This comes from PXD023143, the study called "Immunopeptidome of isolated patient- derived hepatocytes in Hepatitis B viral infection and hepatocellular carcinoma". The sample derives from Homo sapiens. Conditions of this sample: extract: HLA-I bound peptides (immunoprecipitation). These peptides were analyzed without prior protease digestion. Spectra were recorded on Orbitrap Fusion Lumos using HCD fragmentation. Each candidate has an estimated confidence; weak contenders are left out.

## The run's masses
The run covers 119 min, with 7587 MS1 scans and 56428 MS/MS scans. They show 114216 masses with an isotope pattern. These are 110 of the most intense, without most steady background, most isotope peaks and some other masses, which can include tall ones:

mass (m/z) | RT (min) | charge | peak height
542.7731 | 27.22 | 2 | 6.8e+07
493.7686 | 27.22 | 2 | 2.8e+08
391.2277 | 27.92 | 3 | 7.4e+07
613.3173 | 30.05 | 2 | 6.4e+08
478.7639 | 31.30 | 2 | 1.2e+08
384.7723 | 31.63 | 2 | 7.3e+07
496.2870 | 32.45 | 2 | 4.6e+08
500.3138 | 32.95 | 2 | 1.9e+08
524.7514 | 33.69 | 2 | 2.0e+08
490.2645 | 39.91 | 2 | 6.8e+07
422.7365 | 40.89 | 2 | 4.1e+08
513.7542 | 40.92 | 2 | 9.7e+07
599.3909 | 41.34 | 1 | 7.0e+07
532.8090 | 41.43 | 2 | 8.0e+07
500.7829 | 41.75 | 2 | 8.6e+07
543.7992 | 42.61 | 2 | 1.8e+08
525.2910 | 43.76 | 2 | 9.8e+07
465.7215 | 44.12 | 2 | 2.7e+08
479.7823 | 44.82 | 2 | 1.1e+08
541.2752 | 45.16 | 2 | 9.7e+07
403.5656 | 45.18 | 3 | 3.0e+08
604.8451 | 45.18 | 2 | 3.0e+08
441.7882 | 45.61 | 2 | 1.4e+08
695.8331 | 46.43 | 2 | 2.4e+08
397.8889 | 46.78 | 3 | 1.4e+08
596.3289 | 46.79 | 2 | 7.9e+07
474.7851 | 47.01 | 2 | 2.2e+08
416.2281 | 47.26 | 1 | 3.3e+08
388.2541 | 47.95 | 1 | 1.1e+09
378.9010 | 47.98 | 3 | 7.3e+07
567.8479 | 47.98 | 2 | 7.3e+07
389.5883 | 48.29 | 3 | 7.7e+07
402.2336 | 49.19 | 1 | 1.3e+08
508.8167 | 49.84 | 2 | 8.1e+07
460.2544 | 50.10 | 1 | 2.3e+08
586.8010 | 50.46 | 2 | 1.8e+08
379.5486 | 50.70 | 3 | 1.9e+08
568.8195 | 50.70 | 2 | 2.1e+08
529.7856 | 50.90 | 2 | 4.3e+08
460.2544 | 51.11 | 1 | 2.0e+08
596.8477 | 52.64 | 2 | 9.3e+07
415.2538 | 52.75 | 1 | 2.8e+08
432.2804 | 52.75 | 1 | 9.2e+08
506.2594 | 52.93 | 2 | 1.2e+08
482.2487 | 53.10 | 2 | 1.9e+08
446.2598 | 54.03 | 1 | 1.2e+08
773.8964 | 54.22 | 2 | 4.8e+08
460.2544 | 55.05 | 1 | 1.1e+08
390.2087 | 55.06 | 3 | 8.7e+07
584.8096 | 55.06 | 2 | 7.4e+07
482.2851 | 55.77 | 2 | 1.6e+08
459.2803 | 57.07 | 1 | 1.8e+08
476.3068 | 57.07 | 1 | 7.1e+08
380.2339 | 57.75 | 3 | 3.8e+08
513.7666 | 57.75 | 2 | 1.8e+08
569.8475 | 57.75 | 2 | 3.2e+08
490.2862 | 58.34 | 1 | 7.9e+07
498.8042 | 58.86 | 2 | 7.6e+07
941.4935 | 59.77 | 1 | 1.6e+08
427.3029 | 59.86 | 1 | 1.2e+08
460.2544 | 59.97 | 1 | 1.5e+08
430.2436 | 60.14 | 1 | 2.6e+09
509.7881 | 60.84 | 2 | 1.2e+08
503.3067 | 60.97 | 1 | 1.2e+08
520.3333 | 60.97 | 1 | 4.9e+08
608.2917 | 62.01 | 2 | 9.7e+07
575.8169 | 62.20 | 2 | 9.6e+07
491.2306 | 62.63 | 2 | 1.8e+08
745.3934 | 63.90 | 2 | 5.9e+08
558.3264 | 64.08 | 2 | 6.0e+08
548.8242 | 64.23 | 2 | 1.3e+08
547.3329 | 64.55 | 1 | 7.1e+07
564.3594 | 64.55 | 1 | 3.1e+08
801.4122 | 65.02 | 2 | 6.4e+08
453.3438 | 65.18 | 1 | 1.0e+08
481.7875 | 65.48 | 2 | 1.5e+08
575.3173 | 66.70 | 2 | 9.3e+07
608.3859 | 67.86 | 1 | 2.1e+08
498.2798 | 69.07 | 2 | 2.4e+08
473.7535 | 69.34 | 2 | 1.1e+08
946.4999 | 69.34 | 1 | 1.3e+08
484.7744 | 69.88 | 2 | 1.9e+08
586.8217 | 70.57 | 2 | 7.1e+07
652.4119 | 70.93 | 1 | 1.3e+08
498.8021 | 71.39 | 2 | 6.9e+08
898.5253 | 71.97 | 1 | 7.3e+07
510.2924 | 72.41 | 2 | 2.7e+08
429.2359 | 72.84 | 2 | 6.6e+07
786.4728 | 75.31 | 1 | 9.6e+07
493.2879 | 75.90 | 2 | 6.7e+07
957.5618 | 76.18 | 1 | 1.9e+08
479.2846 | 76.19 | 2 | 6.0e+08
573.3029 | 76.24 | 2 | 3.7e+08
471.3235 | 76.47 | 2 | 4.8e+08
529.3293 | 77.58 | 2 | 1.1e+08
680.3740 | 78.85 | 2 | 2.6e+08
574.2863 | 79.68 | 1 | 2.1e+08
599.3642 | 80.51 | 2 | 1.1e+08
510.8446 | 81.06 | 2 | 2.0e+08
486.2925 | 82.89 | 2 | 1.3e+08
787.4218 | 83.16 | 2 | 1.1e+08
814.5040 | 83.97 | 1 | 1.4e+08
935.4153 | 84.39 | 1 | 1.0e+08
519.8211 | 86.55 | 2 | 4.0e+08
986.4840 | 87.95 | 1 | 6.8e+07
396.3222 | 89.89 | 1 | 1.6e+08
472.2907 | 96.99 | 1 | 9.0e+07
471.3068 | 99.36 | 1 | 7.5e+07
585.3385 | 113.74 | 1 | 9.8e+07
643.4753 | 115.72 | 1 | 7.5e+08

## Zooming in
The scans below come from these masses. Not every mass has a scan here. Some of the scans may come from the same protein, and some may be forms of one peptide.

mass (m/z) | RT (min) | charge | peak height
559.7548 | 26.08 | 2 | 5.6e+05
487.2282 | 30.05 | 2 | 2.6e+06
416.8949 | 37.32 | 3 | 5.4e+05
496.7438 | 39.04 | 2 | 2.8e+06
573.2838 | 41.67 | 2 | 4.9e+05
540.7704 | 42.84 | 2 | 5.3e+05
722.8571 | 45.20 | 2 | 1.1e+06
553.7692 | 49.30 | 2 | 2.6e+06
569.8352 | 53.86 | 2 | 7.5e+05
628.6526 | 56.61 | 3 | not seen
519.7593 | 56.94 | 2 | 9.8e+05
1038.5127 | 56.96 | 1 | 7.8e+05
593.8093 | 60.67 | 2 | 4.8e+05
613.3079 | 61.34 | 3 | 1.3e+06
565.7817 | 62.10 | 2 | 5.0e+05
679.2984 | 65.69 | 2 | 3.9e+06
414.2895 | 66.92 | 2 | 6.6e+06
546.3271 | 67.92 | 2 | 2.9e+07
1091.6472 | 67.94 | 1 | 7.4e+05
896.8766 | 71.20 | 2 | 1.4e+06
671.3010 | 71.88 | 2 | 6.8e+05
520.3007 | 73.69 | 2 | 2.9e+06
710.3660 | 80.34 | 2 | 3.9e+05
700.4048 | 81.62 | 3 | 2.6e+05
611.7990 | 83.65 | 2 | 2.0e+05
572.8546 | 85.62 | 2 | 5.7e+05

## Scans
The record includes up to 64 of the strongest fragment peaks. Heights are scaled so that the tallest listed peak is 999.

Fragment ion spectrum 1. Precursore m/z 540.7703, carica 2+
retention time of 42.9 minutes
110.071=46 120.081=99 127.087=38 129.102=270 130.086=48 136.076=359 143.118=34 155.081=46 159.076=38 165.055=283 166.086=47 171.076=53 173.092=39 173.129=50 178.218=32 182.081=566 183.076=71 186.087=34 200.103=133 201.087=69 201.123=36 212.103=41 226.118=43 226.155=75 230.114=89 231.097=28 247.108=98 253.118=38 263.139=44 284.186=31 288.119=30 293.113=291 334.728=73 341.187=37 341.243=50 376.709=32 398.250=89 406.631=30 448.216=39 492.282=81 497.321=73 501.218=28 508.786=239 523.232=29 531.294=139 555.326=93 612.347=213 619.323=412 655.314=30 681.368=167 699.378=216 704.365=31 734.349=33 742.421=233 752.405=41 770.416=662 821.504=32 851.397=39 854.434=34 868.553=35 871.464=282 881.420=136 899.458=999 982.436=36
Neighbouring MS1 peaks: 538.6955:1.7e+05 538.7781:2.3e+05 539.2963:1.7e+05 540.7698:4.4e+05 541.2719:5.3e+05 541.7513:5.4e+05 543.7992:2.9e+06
Likeliest peptide: RLQVDSAEY (99%)
Matched peaks:
mz,ion
182.08,y1 +Y
398.25,b3 +RLQ
497.32,b4 +V
612.35,b5 +D
699.38,b6 +S
770.42,b7 +A
899.46,b8 +E
293.11,y2-H2O
681.37,b6-H2O
341.19,b6-H2O^2
752.41,b7-H2O
376.71,b7-H2O^2
742.42,a7
871.46,a8
159.08,internal SA
173.09,internal AE-CO
183.08,internal AE-H2O
201.09,internal AE
288.12,internal SAE
136.08,imm. Y

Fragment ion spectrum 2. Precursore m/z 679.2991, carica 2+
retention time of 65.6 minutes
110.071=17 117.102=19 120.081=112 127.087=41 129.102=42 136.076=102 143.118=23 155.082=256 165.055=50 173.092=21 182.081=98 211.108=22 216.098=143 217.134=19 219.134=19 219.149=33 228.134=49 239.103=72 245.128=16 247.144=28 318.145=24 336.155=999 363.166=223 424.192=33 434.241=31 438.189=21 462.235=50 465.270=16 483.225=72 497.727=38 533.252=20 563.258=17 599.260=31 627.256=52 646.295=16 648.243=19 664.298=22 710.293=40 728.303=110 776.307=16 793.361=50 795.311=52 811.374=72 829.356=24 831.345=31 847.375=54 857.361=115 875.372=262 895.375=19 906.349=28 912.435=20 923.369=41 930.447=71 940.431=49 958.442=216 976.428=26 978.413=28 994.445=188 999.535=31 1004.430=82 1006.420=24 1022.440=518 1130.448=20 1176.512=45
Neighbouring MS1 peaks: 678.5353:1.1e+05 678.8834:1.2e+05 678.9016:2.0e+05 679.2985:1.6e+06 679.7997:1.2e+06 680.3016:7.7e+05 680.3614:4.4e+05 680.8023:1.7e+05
Likeliest peptide: VQM[Oxidation]DHTFFPGY (99%)
Matched peaks:
mz,ion
182.08,y1 +Y
239.10,y2 +G
336.16,y3 +P
483.23,y4 +F
228.13,b2 +VQ
627.26,b5 +M[Oxidation]DH
728.30,b6 +T
875.37,b7 +F
438.19,b7^2
1022.44,b8 +F
1176.51,b10 +PG
318.15,y3-H2O
211.11,b2-NH3
563.26,b5-CH4SO
710.29,b6-H2O
811.37,b7-CH4SO
857.36,b7-H2O
958.44,b8-CH4SO
1004.43,b8-H2O
599.26,a5
847.38,a7
994.45,a8
127.09,internal PG-CO
155.08,internal PG
217.13,internal FP-CO
245.13,internal FP
533.25,internal HTFF
110.07,imm. H
120.08,imm. F
136.08,imm. Y

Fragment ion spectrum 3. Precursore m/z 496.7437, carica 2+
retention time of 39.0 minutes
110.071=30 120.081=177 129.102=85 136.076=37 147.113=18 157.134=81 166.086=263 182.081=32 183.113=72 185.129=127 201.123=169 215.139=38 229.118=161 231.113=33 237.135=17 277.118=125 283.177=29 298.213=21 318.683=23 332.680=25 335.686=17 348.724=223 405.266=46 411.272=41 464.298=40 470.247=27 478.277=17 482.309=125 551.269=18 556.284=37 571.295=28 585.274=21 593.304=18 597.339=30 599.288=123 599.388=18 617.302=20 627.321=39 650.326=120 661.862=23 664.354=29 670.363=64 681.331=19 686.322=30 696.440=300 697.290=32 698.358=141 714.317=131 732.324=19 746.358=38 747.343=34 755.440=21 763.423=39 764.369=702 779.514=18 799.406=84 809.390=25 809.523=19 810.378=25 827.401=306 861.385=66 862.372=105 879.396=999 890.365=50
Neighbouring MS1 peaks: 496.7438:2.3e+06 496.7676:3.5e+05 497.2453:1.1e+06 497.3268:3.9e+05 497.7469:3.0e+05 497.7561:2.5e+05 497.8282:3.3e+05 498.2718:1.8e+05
Likeliest peptide: IDNGRAAEF (99%)
Matched peaks:
mz,ion
166.09,y1 +F
593.30,y5
650.33,y6 +G
764.37,y7 +N
879.40,y8 +D
229.12,b2 +ID
556.28,b5 +NGR
627.32,b6 +A
698.36,b7 +A
827.40,b8 +E
277.12,y2-H2O
746.36,y7-H2O
747.34,y7-NH3
861.39,y8-H2O
862.37,y8-NH3
681.33,b7-NH3
809.39,b8-H2O
810.38,b8-NH3
201.12,a2
670.36,a7
799.41,a8
120.08,imm. F

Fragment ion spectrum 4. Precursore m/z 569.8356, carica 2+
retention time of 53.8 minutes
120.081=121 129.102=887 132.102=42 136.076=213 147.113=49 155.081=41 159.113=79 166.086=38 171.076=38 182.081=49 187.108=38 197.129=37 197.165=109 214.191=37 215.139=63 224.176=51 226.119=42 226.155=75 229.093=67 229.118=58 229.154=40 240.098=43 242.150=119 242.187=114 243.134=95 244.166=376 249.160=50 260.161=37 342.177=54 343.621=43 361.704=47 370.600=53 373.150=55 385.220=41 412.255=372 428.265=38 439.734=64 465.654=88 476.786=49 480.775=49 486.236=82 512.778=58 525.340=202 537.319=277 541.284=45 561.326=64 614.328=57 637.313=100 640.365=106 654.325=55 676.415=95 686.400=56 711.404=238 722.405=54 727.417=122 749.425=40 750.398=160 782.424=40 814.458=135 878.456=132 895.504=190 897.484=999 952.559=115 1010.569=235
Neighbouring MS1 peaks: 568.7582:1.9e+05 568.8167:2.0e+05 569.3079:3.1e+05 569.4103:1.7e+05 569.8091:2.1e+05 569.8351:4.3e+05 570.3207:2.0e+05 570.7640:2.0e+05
Likeliest peptide: KIWADIPAPK (99%)
Matched peaks:
mz,ion
147.11,y1 +K
244.17,y2 +P
412.26,y4 +PA
525.34,y5 +I
640.37,y6 +D
711.40,y7 +A
897.48,y8 +W
1010.57,y9 +I
242.19,b2 +KI
428.27,b3 +W
614.33,b5 +AD
727.42,b6 +I
895.50,b8 +PA
129.10,y1-H2O
226.16,y2-H2O
224.18,b2-H2O
214.19,a2
561.33,precursor-NH3^2
229.12,internal DI
373.15,internal WAD
486.24,internal IWAD

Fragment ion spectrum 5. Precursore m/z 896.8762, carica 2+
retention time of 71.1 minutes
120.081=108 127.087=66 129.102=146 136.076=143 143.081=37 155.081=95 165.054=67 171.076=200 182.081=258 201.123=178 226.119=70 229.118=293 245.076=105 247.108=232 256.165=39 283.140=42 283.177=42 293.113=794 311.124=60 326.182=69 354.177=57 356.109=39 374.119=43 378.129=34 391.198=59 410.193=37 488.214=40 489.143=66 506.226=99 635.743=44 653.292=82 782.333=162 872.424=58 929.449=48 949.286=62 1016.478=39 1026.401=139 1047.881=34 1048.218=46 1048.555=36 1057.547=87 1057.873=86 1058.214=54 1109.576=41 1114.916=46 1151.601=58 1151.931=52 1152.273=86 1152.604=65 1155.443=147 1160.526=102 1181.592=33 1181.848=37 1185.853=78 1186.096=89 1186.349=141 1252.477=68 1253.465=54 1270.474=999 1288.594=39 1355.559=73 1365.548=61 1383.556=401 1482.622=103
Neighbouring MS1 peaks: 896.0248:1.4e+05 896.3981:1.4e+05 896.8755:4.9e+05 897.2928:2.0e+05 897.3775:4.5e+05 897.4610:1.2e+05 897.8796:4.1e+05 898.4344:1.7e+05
Likeliest peptide: KFDDFEDEEDIVEY (99%)
Matched peaks:
mz,ion
182.08,y1 +Y
311.12,y2 +E
410.19,y3 +V
391.20,b3 +KFD
506.23,b4 +D
653.29,b5 +F
782.33,b6 +E
1026.40,b8 +DE
1155.44,b9 +E
1270.47,b10 +D
635.74,b10^2
1383.56,b11 +I
1482.62,b12 +V
293.11,y2-H2O
488.21,b4-H2O
1365.55,b11-H2O
1355.56,a11
201.12,internal DI-CO
229.12,internal DI
245.08,internal ED
356.11,internal EDE-H2O
374.12,internal EDE
378.13,internal FDD
489.14,internal DEED
120.08,imm. F
136.08,imm. Y

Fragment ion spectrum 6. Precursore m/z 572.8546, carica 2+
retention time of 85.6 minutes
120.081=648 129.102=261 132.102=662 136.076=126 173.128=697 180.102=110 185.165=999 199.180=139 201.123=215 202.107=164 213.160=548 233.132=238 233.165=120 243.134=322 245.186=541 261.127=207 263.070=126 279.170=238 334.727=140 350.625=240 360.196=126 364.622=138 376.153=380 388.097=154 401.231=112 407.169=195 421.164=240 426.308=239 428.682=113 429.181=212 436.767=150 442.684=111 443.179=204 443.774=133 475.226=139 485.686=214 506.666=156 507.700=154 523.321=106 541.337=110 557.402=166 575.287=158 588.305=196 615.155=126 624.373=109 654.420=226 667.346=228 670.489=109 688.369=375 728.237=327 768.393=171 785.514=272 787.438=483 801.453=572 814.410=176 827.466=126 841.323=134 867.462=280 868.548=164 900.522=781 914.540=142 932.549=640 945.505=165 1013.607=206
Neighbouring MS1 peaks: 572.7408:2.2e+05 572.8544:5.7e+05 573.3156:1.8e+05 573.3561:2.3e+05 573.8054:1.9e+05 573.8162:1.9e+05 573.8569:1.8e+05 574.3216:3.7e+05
Likeliest peptide: VLM[Oxidation]DLKALLL (99%)
Matched peaks:
mz,ion
132.10,y1 +L
245.19,y2 +L
557.40,y5 +KAL
670.49,y6 +L
785.51,y7 +D
932.55,y8 +M[Oxidation]
523.32,y9^2 +L
213.16,b2 +VL
360.20,b3 +M[Oxidation]
475.23,b4 +D
588.31,b5 +L
787.44,b7 +KA
900.52,b8 +L
1013.61,b9 +L
868.55,y8-CH4SO
914.54,y8-H2O
185.17,a2
376.15,internal LM[Oxidation]D
426.31,internal LKAL

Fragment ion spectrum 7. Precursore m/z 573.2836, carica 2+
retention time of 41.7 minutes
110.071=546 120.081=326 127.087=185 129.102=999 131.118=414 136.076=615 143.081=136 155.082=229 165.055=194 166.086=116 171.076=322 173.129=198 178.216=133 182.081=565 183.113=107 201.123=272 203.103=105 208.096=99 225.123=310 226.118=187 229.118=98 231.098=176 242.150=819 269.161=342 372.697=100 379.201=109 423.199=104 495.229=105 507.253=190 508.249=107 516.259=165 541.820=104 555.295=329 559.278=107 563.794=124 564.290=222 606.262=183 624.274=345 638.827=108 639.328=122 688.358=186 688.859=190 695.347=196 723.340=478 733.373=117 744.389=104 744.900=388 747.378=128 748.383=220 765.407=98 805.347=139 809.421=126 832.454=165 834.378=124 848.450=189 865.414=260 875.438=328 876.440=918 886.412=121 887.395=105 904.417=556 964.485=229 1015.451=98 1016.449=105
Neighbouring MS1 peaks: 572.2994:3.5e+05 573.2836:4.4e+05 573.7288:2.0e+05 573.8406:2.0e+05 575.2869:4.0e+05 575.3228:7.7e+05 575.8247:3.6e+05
Likeliest peptide: LQVEGHSNVY (90%)
Matched peaks:
mz,ion
182.08,y1 +Y
805.35,y7
904.42,y8 +V
242.15,b2 +LQ
865.41,b8
964.49,b9 +V
886.41,y8-H2O
887.40,y8-NH3
1015.45,y9-NH3
225.12,b2-NH3
423.20,internal VEGH
110.07,imm. H
136.08,imm. Y
1016.45,y9-NH3 isotope

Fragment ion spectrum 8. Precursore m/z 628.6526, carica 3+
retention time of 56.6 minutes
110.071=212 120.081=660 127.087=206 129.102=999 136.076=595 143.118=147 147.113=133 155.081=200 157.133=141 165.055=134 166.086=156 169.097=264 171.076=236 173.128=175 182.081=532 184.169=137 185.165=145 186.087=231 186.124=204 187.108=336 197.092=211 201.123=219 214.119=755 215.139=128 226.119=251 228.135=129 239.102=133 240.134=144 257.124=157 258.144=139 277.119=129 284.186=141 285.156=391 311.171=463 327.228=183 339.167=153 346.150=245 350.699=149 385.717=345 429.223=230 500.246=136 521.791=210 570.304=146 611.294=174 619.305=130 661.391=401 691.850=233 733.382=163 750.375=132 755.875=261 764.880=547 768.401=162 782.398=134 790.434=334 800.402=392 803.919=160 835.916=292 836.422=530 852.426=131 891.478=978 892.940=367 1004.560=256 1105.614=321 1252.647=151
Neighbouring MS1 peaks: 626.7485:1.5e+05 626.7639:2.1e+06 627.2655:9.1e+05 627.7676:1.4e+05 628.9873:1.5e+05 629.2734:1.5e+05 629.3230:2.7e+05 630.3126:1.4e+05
Likeliest peptide: no reliable match

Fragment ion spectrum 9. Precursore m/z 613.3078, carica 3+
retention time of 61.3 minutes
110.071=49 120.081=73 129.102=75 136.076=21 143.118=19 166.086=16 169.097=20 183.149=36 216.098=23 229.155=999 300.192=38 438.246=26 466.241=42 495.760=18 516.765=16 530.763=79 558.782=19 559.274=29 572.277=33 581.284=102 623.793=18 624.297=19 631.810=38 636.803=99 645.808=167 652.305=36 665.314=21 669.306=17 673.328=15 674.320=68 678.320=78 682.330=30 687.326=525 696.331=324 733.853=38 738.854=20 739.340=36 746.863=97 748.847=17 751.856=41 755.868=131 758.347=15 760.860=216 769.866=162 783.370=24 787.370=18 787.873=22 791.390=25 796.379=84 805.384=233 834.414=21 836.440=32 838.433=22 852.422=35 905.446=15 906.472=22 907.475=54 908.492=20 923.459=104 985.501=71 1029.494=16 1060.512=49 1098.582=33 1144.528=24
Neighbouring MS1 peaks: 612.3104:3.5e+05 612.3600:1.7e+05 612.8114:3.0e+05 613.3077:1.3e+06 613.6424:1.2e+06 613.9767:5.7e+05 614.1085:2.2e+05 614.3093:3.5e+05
Likeliest peptide: TGLGHDASIAHTETFAPI (99%)
Matched peaks:
mz,ion
229.16,y2 +PI
300.19,y3 +A
466.24,b5
652.31,b7 +DA
739.34,b8 +S
852.42,b9 +I
923.46,b10 +A
1060.51,b11 +H
530.76,b11^2
581.28,b12^2 +T
645.81,b13^2 +E
696.33,b14^2 +T
769.87,b15^2 +F
805.38,b16^2 +A
834.41,b9-H2O
905.45,b10-H2O
572.28,b12-H2O^2
636.80,b13-H2O^2
687.33,b14-H2O^2
760.86,b15-H2O^2
796.38,b16-H2O^2
438.25,a5
169.10,internal AP
110.07,imm. H
120.08,imm. F

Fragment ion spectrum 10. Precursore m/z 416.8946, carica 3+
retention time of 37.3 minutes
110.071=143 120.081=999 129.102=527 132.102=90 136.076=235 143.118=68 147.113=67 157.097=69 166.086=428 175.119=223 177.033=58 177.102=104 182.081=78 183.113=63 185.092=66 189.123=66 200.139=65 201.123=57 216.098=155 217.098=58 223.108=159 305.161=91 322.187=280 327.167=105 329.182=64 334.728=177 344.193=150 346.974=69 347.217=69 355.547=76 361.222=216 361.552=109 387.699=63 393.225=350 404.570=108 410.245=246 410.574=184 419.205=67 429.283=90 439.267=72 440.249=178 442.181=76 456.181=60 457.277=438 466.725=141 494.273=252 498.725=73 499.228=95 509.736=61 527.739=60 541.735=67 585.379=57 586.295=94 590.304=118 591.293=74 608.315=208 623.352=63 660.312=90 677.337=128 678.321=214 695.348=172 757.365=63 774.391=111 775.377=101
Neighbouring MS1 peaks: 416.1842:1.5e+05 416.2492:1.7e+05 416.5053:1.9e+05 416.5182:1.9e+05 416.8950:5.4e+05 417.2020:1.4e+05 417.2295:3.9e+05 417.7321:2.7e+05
Likeliest peptide: KTNLPSNTAFR (99%)
Matched peaks:
mz,ion
175.12,y1 +R
322.19,y2 +F
393.23,y3 +A
494.27,y4 +T
608.32,y5 +N
695.35,y6 +S
344.19,b3 +KTN
457.28,b4 +L
305.16,y2-NH3
590.30,y5-H2O
591.29,y5-NH3
677.34,y6-H2O
678.32,y6-NH3
774.39,y7-H2O
775.38,y7-NH3
387.70,y7-H2O^2
327.17,b3-NH3
439.27,b4-H2O
440.25,b4-NH3
623.35,b6-H2O
429.28,a4
157.10,internal PS-CO
185.09,internal PS
216.10,internal TN
329.18,internal TNL
120.08,imm. F

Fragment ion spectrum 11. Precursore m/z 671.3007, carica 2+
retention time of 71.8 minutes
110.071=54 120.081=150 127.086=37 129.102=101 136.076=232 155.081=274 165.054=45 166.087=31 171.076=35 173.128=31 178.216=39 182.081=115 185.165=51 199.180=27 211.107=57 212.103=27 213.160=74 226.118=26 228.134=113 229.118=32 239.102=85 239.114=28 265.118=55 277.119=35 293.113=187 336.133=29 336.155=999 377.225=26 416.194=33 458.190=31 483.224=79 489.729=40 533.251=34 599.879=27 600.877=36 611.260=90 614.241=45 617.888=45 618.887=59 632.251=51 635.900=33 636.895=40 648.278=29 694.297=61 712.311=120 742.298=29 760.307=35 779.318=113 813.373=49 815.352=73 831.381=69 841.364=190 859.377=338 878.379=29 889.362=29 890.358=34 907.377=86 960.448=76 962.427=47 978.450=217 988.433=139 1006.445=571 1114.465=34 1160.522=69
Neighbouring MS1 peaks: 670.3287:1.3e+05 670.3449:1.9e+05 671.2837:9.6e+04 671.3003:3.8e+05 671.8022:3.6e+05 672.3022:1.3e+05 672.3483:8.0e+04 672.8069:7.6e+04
Compared with scan 2, the neutral mass is about 16.00 Da lighter. Recurring here: scan 2's b2, y1, y2, y3 and y4. Shifted by that mass: that scan's b5 to 611.26, b6 to 712.31, b7 to 859.38, b8 to 1006.45, b10 to 1160.52.
Likeliest peptide: VQMDHTFFPGY (99%)
Matched peaks:
mz,ion
182.08,y1 +Y
239.10,y2 +G
336.16,y3 +P
483.22,y4 +F
1114.47,y9
228.13,b2 +VQ
611.26,b5 +MDH
712.31,b6 +T
859.38,b7 +F
1006.45,b8 +F
1160.52,b10 +PG
211.11,b2-NH3
694.30,b6-H2O
841.36,b7-H2O
988.43,b8-H2O
831.38,a7
978.45,a8
127.09,internal PG-CO
155.08,internal PG
239.11,internal HT
533.25,internal HTFF
110.07,imm. H
120.08,imm. F
136.08,imm. Y

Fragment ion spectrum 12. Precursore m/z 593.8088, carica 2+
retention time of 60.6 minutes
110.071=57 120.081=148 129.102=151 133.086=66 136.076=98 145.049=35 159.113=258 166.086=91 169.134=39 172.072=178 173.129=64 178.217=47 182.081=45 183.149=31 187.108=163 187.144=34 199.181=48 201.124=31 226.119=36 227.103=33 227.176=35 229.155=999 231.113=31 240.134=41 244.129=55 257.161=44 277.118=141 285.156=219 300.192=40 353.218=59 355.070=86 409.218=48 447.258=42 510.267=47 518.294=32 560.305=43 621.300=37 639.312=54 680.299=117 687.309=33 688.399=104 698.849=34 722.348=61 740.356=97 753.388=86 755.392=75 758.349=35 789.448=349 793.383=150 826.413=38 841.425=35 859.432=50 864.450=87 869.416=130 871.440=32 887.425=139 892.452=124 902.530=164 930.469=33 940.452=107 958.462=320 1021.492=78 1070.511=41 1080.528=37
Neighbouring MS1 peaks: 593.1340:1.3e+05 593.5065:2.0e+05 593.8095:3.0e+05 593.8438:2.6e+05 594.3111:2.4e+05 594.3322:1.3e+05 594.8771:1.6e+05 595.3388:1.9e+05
Relative to scan 9, this peptide measures about 651.30 Da lighter. Recurring here: scan 9's y2 and y3. Moved by the same mass: that scan's b9 to 201.12 (b2 here), b11 to 409.22 (b4 here).
Likeliest peptide: SIAHTETFAPI (99%)
Matched peaks:
mz,ion
229.16,y2 +PI
300.19,y3 +A
447.26,y4 +F
201.12,b2 +SI
409.22,b4 +AH
510.27,b5 +T
639.31,b6 +E
740.36,b7 +T
887.43,b8 +F
958.46,b9 +A
621.30,b6-H2O
722.35,b7-H2O
869.42,b8-H2O
940.45,b9-H2O
173.13,a2
859.43,a8
930.47,a9
110.07,imm. H
120.08,imm. F

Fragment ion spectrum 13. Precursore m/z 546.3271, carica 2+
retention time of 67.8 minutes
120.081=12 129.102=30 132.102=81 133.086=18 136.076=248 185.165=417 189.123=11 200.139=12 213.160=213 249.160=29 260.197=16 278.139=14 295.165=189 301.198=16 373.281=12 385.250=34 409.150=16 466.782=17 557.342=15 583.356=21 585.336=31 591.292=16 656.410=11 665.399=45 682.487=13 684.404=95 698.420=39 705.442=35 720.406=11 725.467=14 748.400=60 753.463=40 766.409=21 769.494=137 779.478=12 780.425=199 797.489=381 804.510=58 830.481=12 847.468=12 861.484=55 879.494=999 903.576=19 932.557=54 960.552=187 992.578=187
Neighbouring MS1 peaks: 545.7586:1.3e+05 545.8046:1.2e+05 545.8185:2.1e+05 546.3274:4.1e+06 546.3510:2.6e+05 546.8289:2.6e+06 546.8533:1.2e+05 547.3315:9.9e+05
Likeliest peptide: VLVDRTIYI (99%)
Matched peaks:
mz,ion
132.10,y1 +I
295.17,y2 +Y
665.40,y5 +RTI
780.43,y6 +D
879.49,y7 +V
992.58,y8 +L
213.16,b2 +VL
583.36,b5 +VDR
684.40,b6 +T
797.49,b7 +I
960.55,b8 +Y
861.48,y7-H2O
779.48,b7-H2O
185.17,a2
656.41,a6
769.49,a7
932.56,a8
136.08,imm. Y

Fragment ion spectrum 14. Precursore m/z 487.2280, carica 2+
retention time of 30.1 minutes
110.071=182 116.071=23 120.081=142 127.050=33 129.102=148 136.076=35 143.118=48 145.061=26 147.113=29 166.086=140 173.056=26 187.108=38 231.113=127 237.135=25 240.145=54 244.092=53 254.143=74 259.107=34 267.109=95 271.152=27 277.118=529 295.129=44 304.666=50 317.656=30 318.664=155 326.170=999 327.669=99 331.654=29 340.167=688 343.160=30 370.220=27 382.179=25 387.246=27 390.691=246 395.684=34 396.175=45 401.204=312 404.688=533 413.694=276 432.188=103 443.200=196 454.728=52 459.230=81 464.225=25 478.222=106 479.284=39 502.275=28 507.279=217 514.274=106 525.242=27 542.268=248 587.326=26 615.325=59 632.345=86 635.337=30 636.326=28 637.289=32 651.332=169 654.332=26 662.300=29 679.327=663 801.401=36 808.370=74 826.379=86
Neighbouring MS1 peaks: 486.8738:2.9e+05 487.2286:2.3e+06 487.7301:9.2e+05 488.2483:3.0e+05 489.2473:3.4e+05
Likeliest peptide: GDNRVHEF (99%)
Matched peaks:
mz,ion
166.09,y1 +F
295.13,y2 +E
432.19,y3 +H
801.40,y6 +NRV
401.20,y6^2
173.06,b2 +GD
443.20,b4 +NR
542.27,b5 +V
679.33,b6 +H
340.17,b6^2
808.37,b7 +E
404.69,b7^2
277.12,y2-H2O
525.24,b5-NH3
662.30,b6-NH3
331.65,b6-NH3^2
395.68,b7-H2O^2
396.18,b7-NH3^2
145.06,a2
259.11,a3
514.27,a5
651.33,a6
478.22,precursor-H2O^2
237.14,internal VH
267.11,internal HE
271.15,internal NR
370.22,internal NRV
507.28,internal NRVH
110.07,imm. H
120.08,imm. F

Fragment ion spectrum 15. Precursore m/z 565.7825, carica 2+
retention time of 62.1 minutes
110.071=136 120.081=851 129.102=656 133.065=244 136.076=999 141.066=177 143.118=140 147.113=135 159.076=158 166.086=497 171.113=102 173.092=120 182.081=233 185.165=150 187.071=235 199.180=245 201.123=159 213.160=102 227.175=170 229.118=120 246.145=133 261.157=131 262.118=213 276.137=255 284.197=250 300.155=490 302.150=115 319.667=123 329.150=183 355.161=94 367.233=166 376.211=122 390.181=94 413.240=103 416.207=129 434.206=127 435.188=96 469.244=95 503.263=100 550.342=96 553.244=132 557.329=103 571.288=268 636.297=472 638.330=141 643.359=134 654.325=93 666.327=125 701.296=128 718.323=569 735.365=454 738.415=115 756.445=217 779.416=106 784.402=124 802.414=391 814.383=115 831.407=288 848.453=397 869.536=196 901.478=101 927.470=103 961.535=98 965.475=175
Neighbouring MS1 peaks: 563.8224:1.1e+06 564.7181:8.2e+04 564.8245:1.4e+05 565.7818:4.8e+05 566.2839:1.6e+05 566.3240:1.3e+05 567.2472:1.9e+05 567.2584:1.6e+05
Likeliest peptide: ADLIM[Oxidation]KNYF (99%)
Matched peaks:
mz,ion
166.09,y1 +F
329.15,y2 +Y
571.29,y4 +KN
718.32,y5 +M[Oxidation]
831.41,y6 +I
416.21,y6^2
187.07,b2 +AD
300.16,b3 +L
413.24,b4 +I
802.41,b7 +M[Oxidation]KN
965.48,b8 +Y
654.33,y5-CH4SO
701.30,y5-NH3
814.38,y6-NH3
927.47,y7-NH3
738.42,b7-CH4SO
784.40,b7-H2O
901.48,b8-CH4SO
159.08,a2
199.18,internal LI-CO
201.12,internal DL-CO
227.18,internal LI
229.12,internal DL
276.14,internal M[Oxidation]K
390.18,internal M[Oxidation]KN
503.26,internal IM[Oxidation]KN
553.24,internal M[Oxidation]KNY
120.08,imm. F
136.08,imm. Y

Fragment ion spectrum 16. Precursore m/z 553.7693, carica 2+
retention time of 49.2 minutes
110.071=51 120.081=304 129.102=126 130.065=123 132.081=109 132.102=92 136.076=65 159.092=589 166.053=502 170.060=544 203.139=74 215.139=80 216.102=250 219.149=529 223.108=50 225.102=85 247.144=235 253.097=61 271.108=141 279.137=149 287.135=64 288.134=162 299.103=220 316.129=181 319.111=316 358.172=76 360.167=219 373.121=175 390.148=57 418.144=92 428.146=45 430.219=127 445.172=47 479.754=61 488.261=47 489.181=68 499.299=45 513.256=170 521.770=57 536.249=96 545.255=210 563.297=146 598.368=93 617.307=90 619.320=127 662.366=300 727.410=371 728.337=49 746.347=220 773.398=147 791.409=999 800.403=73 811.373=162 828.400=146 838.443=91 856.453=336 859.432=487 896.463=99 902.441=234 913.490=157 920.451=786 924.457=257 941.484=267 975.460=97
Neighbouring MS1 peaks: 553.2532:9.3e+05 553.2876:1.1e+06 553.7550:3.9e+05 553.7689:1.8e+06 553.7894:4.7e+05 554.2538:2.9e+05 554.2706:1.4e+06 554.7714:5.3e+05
Likeliest peptide: WEEVRGALM[Oxidation] (99%)
Matched peaks:
mz,ion
166.05,y1 +M[Oxidation]
279.14,y2 +L
563.30,y5 +RGA
662.37,y6 +V
791.41,y7 +E
920.45,y8 +E
316.13,b2 +WE
445.17,b3 +E
828.40,b7
941.48,b8 +L
215.14,y2-CH4SO
499.30,y5-CH4SO
598.37,y6-CH4SO
727.41,y7-CH4SO
773.40,y7-H2O
856.45,y8-CH4SO
902.44,y8-H2O
811.37,b7-NH3
924.46,b8-NH3
288.13,a2
800.40,a7
913.49,a8
521.77,precursor-CH4SO^2
545.26,precursor-NH3^2
159.09,imm. W
Probably mixed in: FVIEEKHGF, charge 2, m/z 553.29; its peaks: y2 223.11, b2 247.14, y3 360.17, y4 488.26, y5 617.31, y6 746.35, y7 859.43

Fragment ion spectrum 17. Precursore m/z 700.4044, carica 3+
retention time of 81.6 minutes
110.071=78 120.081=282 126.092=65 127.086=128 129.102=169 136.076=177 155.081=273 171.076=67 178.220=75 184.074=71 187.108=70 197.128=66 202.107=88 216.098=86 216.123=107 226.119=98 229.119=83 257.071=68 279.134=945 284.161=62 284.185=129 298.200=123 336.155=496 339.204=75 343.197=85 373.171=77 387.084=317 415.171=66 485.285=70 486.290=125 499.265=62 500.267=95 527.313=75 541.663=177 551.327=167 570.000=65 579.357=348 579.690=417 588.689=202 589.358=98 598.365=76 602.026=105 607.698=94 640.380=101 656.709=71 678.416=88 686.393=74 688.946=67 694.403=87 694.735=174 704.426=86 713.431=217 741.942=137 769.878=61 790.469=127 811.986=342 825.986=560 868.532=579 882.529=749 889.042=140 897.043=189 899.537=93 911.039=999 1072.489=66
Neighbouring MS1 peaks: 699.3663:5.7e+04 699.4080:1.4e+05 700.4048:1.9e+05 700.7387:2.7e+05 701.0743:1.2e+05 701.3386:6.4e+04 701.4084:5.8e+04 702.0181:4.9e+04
Likeliest peptide: [Acetyl]-SSLIRRVISTAKAPGAIGPY (90%)
Matched peaks:
mz,ion
279.13,y2 +PY
336.16,y3 +G
713.43,b13^2
790.47,b15^2 +PG
825.99,b16^2 +A
882.53,b17^2 +I
911.04,b18^2 +G
704.43,b13-H2O^2
694.40,precursor-H2O^3
694.74,precursor-NH3^3
226.12,internal APG
339.20,internal PGAI
136.08,imm. Y

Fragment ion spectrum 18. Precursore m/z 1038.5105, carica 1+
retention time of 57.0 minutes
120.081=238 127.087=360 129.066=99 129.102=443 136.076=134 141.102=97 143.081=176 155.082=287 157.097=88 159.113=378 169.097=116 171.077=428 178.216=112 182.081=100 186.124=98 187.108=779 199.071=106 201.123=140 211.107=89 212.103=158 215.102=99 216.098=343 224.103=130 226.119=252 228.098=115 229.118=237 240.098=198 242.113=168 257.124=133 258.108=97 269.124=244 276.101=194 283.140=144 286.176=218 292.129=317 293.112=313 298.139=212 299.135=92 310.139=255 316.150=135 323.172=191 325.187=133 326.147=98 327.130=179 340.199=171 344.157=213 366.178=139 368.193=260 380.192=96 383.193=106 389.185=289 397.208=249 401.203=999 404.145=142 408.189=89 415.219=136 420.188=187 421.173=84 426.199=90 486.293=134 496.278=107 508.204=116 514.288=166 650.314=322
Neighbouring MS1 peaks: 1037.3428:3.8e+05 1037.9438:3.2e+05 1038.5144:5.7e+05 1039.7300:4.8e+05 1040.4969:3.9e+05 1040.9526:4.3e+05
Likeliest peptide: SVVDISQQY (99%)
Matched peaks:
mz,ion
182.08,y1 +Y
310.14,y2 +Q
187.11,b2 +SV
286.18,b3 +V
401.20,b4 +D
514.29,b5 +I
292.13,y2-H2O
420.19,y3-H2O
508.20,y4-NH3
383.19,b4-H2O
496.28,b5-H2O
159.11,a2
486.29,a5
298.14,internal DIS-H2O
316.15,internal DIS
326.15,internal SQQ-H2O
344.16,internal SQQ
415.22,internal VDIS
136.08,imm. Y

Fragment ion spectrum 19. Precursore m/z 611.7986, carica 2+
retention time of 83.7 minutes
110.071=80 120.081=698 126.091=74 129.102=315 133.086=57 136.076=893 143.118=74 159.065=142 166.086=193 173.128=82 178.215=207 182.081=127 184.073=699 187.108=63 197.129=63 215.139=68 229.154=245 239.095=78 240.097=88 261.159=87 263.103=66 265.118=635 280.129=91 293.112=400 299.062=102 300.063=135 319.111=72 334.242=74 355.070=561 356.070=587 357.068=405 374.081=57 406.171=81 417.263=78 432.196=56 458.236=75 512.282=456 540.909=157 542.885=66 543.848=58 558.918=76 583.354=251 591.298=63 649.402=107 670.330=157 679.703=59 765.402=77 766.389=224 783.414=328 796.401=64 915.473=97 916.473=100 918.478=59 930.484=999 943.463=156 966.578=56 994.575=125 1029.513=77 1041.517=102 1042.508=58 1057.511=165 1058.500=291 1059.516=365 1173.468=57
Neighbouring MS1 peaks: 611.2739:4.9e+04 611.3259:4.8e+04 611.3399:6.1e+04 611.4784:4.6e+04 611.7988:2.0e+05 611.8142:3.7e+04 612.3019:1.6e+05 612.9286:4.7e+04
Likeliest peptide: YEFLRSFNF (99%)
Matched peaks:
mz,ion
166.09,y1 +F
280.13,y2 +N
670.33,y5 +RSF
783.41,y6 +L
930.48,y7 +F
1059.52,y8 +E
293.11,b2 +YE
796.40,b6
943.46,b7 +F
1057.51,b8 +N
263.10,y2-NH3
765.40,y6-H2O
766.39,y6-NH3
1041.52,y8-H2O
1042.51,y8-NH3
265.12,a2
915.47,a7
1029.51,a8
261.16,internal FL
417.26,internal FLR
120.08,imm. F
136.08,imm. Y
916.47,a7 isotope

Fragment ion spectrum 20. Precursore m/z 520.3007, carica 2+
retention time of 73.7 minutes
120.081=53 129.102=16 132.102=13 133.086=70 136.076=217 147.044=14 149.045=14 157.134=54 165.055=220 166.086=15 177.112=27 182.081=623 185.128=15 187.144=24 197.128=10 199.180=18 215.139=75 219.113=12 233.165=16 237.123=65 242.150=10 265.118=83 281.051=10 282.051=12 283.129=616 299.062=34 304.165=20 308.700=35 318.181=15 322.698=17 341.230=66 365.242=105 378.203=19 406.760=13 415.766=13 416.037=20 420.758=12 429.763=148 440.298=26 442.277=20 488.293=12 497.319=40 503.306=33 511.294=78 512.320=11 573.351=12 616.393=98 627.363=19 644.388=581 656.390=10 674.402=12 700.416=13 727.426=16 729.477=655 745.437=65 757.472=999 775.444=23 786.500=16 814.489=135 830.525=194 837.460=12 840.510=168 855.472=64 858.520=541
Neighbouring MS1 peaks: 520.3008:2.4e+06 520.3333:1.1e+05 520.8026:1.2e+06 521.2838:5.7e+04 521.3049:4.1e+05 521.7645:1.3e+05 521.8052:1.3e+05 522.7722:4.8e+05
Likeliest peptide: AIRVGFITY (99%)
Matched peaks:
mz,ion
182.08,y1 +Y
283.13,y2 +T
855.47,y7
185.13,b2 +AI
341.23,b3 +R
440.30,b4 +V
497.32,b5 +G
644.39,b6 +F
322.70,b6^2
757.47,b7 +I
858.52,b8 +T
429.76,b8^2
265.12,y2-H2O
378.20,y3-H2O
837.46,y7-H2O
627.36,b6-NH3
840.51,b8-H2O
420.76,b8-H2O^2
157.13,a2
616.39,a6
729.48,a7
830.53,a8
511.29,precursor-H2O^2
187.14,internal IT-CO
197.13,internal IT-H2O
215.14,internal IT
304.17,internal VGF
318.18,internal GFI
120.08,imm. F
136.08,imm. Y

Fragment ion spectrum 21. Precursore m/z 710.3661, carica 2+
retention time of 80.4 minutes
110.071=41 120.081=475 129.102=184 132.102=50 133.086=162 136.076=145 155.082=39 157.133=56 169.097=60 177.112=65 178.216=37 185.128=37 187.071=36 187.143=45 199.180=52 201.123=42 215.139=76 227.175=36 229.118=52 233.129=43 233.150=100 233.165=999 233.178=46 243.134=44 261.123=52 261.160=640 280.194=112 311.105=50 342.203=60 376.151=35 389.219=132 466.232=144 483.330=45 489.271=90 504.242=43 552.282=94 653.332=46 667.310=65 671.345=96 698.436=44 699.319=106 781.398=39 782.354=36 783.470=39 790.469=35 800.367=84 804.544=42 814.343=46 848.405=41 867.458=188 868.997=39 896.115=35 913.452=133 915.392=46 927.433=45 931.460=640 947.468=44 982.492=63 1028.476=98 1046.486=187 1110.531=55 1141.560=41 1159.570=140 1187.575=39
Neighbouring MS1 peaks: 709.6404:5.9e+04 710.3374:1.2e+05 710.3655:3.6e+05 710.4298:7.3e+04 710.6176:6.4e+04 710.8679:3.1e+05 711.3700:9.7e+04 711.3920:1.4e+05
Likeliest peptide: FLLDPYKYM[Oxidation]TL (99%)
Matched peaks:
mz,ion
132.10,y1 +L
233.15,y2 +T
671.35,y5 +KYM[Oxidation]
931.46,y7 +PY
466.23,y7^2
1046.49,y8 +D
1159.57,y9 +L
261.16,b2 +FL
489.27,b4 +LD
1187.58,b9
215.14,y2-H2O
653.33,y5-H2O
867.46,y7-CH4SO
913.45,y7-H2O
982.49,y8-CH4SO
1028.48,y8-H2O
1141.56,y9-H2O
233.17,a2
199.18,internal LL-CO
201.12,internal LD-CO
227.18,internal LL
229.12,internal LD
233.13,internal PY-CO
261.12,internal PY
311.11,internal YM[Oxidation]
342.20,internal LLD
376.15,internal DPY
389.22,internal PYK
504.24,internal DPYK
552.28,internal PYKY
699.32,internal PYKYM[Oxidation]
800.37,internal PYKYM[Oxidation]T
120.08,imm. F
136.08,imm. Y

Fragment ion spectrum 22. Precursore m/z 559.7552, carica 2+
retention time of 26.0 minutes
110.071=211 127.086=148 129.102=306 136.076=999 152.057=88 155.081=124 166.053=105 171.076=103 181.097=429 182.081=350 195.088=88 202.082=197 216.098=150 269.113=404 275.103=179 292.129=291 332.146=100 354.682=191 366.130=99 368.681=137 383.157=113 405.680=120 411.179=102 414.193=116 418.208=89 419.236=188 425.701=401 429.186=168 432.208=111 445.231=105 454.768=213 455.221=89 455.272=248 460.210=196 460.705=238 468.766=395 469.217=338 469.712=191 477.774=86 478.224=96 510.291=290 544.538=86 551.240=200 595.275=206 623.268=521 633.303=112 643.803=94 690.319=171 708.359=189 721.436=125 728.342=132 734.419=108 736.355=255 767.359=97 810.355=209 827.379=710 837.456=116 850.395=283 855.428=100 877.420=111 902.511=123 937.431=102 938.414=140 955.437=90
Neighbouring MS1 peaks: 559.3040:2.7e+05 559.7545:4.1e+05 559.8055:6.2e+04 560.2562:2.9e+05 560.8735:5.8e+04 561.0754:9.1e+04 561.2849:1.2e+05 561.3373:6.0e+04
Likeliest peptide: YQHGHINSY (99%)
Matched peaks:
mz,ion
182.08,y1 +Y
269.11,y2 +S
383.16,y3 +N
633.30,y5 +HI
690.32,y6 +G
827.38,y7 +H
414.19,y7^2
955.44,y8 +Q
478.22,y8^2
292.13,b2 +YQ
429.19,b3 +H
623.27,b5 +GH
736.36,b6 +I
368.68,b6^2
850.40,b7 +N
425.70,b7^2
937.43,b8 +S
469.22,b8^2
366.13,y3-NH3
810.36,y7-NH3
405.68,y7-NH3^2
938.41,y8-NH3
469.71,y8-NH3^2
275.10,b2-NH3
411.18,b3-H2O
460.21,b8-H2O^2
460.71,b8-NH3^2
595.28,a5
708.36,a6
551.24,precursor-NH3^2
195.09,internal HG
202.08,internal NS
332.15,internal HGH
445.23,internal HGHI
110.07,imm. H
136.08,imm. Y

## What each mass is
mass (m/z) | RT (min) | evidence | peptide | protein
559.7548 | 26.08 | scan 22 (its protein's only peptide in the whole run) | YQHGHINSY | BTRC (or a close relative) (rests on one peptide)
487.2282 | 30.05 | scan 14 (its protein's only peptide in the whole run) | GDNRVHEF | SUFU (rests on one peptide)
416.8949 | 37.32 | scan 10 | KTNLPSNTAFR | XDH
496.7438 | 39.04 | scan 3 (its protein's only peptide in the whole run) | IDNGRAAEF | ZCRB1 (rests on one peptide)
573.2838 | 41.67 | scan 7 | LQVEGHSNVY | AIFM2
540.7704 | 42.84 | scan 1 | RLQVDSAEY | NR2F6
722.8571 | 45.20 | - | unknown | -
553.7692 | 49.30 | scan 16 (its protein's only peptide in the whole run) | WEEVRGALM[Oxidation] | TBXAS1 (rests on one peptide)
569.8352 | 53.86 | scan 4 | KIWADIPAPK | ALDH7A1
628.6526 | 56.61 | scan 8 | unknown | -
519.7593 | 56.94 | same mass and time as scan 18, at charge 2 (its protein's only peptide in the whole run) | SVVDISQQY | MPLKIP (rests on one peptide)
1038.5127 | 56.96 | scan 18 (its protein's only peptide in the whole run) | SVVDISQQY | MPLKIP (rests on one peptide)
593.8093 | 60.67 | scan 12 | SIAHTETFAPI | ALDH7A1
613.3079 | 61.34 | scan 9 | TGLGHDASIAHTETFAPI | ALDH7A1
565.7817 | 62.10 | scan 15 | ADLIM[Oxidation]KNYF | SRBD1
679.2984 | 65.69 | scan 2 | VQM[Oxidation]DHTFFPGY | XDH
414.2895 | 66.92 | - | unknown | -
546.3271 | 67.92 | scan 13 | VLVDRTIYI | RIDA
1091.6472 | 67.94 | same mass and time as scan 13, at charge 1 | VLVDRTIYI | RIDA
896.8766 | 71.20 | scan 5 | KFDDFEDEEDIVEY | CCDC47
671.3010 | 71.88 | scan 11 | VQMDHTFFPGY | XDH
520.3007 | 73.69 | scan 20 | AIRVGFITY | SEC24D
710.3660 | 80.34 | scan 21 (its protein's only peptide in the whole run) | FLLDPYKYM[Oxidation]TL | BAZ1B (rests on one peptide)
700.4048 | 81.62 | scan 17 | [Acetyl]-SSLIRRVISTAKAPGAIGPY | RIDA
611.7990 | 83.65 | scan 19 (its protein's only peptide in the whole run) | YEFLRSFNF | OSGEPL1 (rests on one peptide)
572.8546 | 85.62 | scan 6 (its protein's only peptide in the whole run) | VLM[Oxidation]DLKALLL | DDX41 (rests on one peptide)

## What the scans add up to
- Scans 2, 10 and 11: 2 peptides of Xanthine dehydrogenase/oxidase (XDH, P47989). These scans cover residues 383-393 and 903-913 of its 1333 residues.
- Scans 4, 9 and 12: 3 peptides of Alpha-aminoadipic semialdehyde dehydrogenase (ALDH7A1, P49419). These scans cover residues 100-109 and 415-432 of its 539 residues.
- Scans 13 and 17: 2 peptides of 2-iminobutanoate/2-iminopropanoate deaminase (RIDA, P52758). These scans cover residues 2-21 and 25-33 of its 137 residues.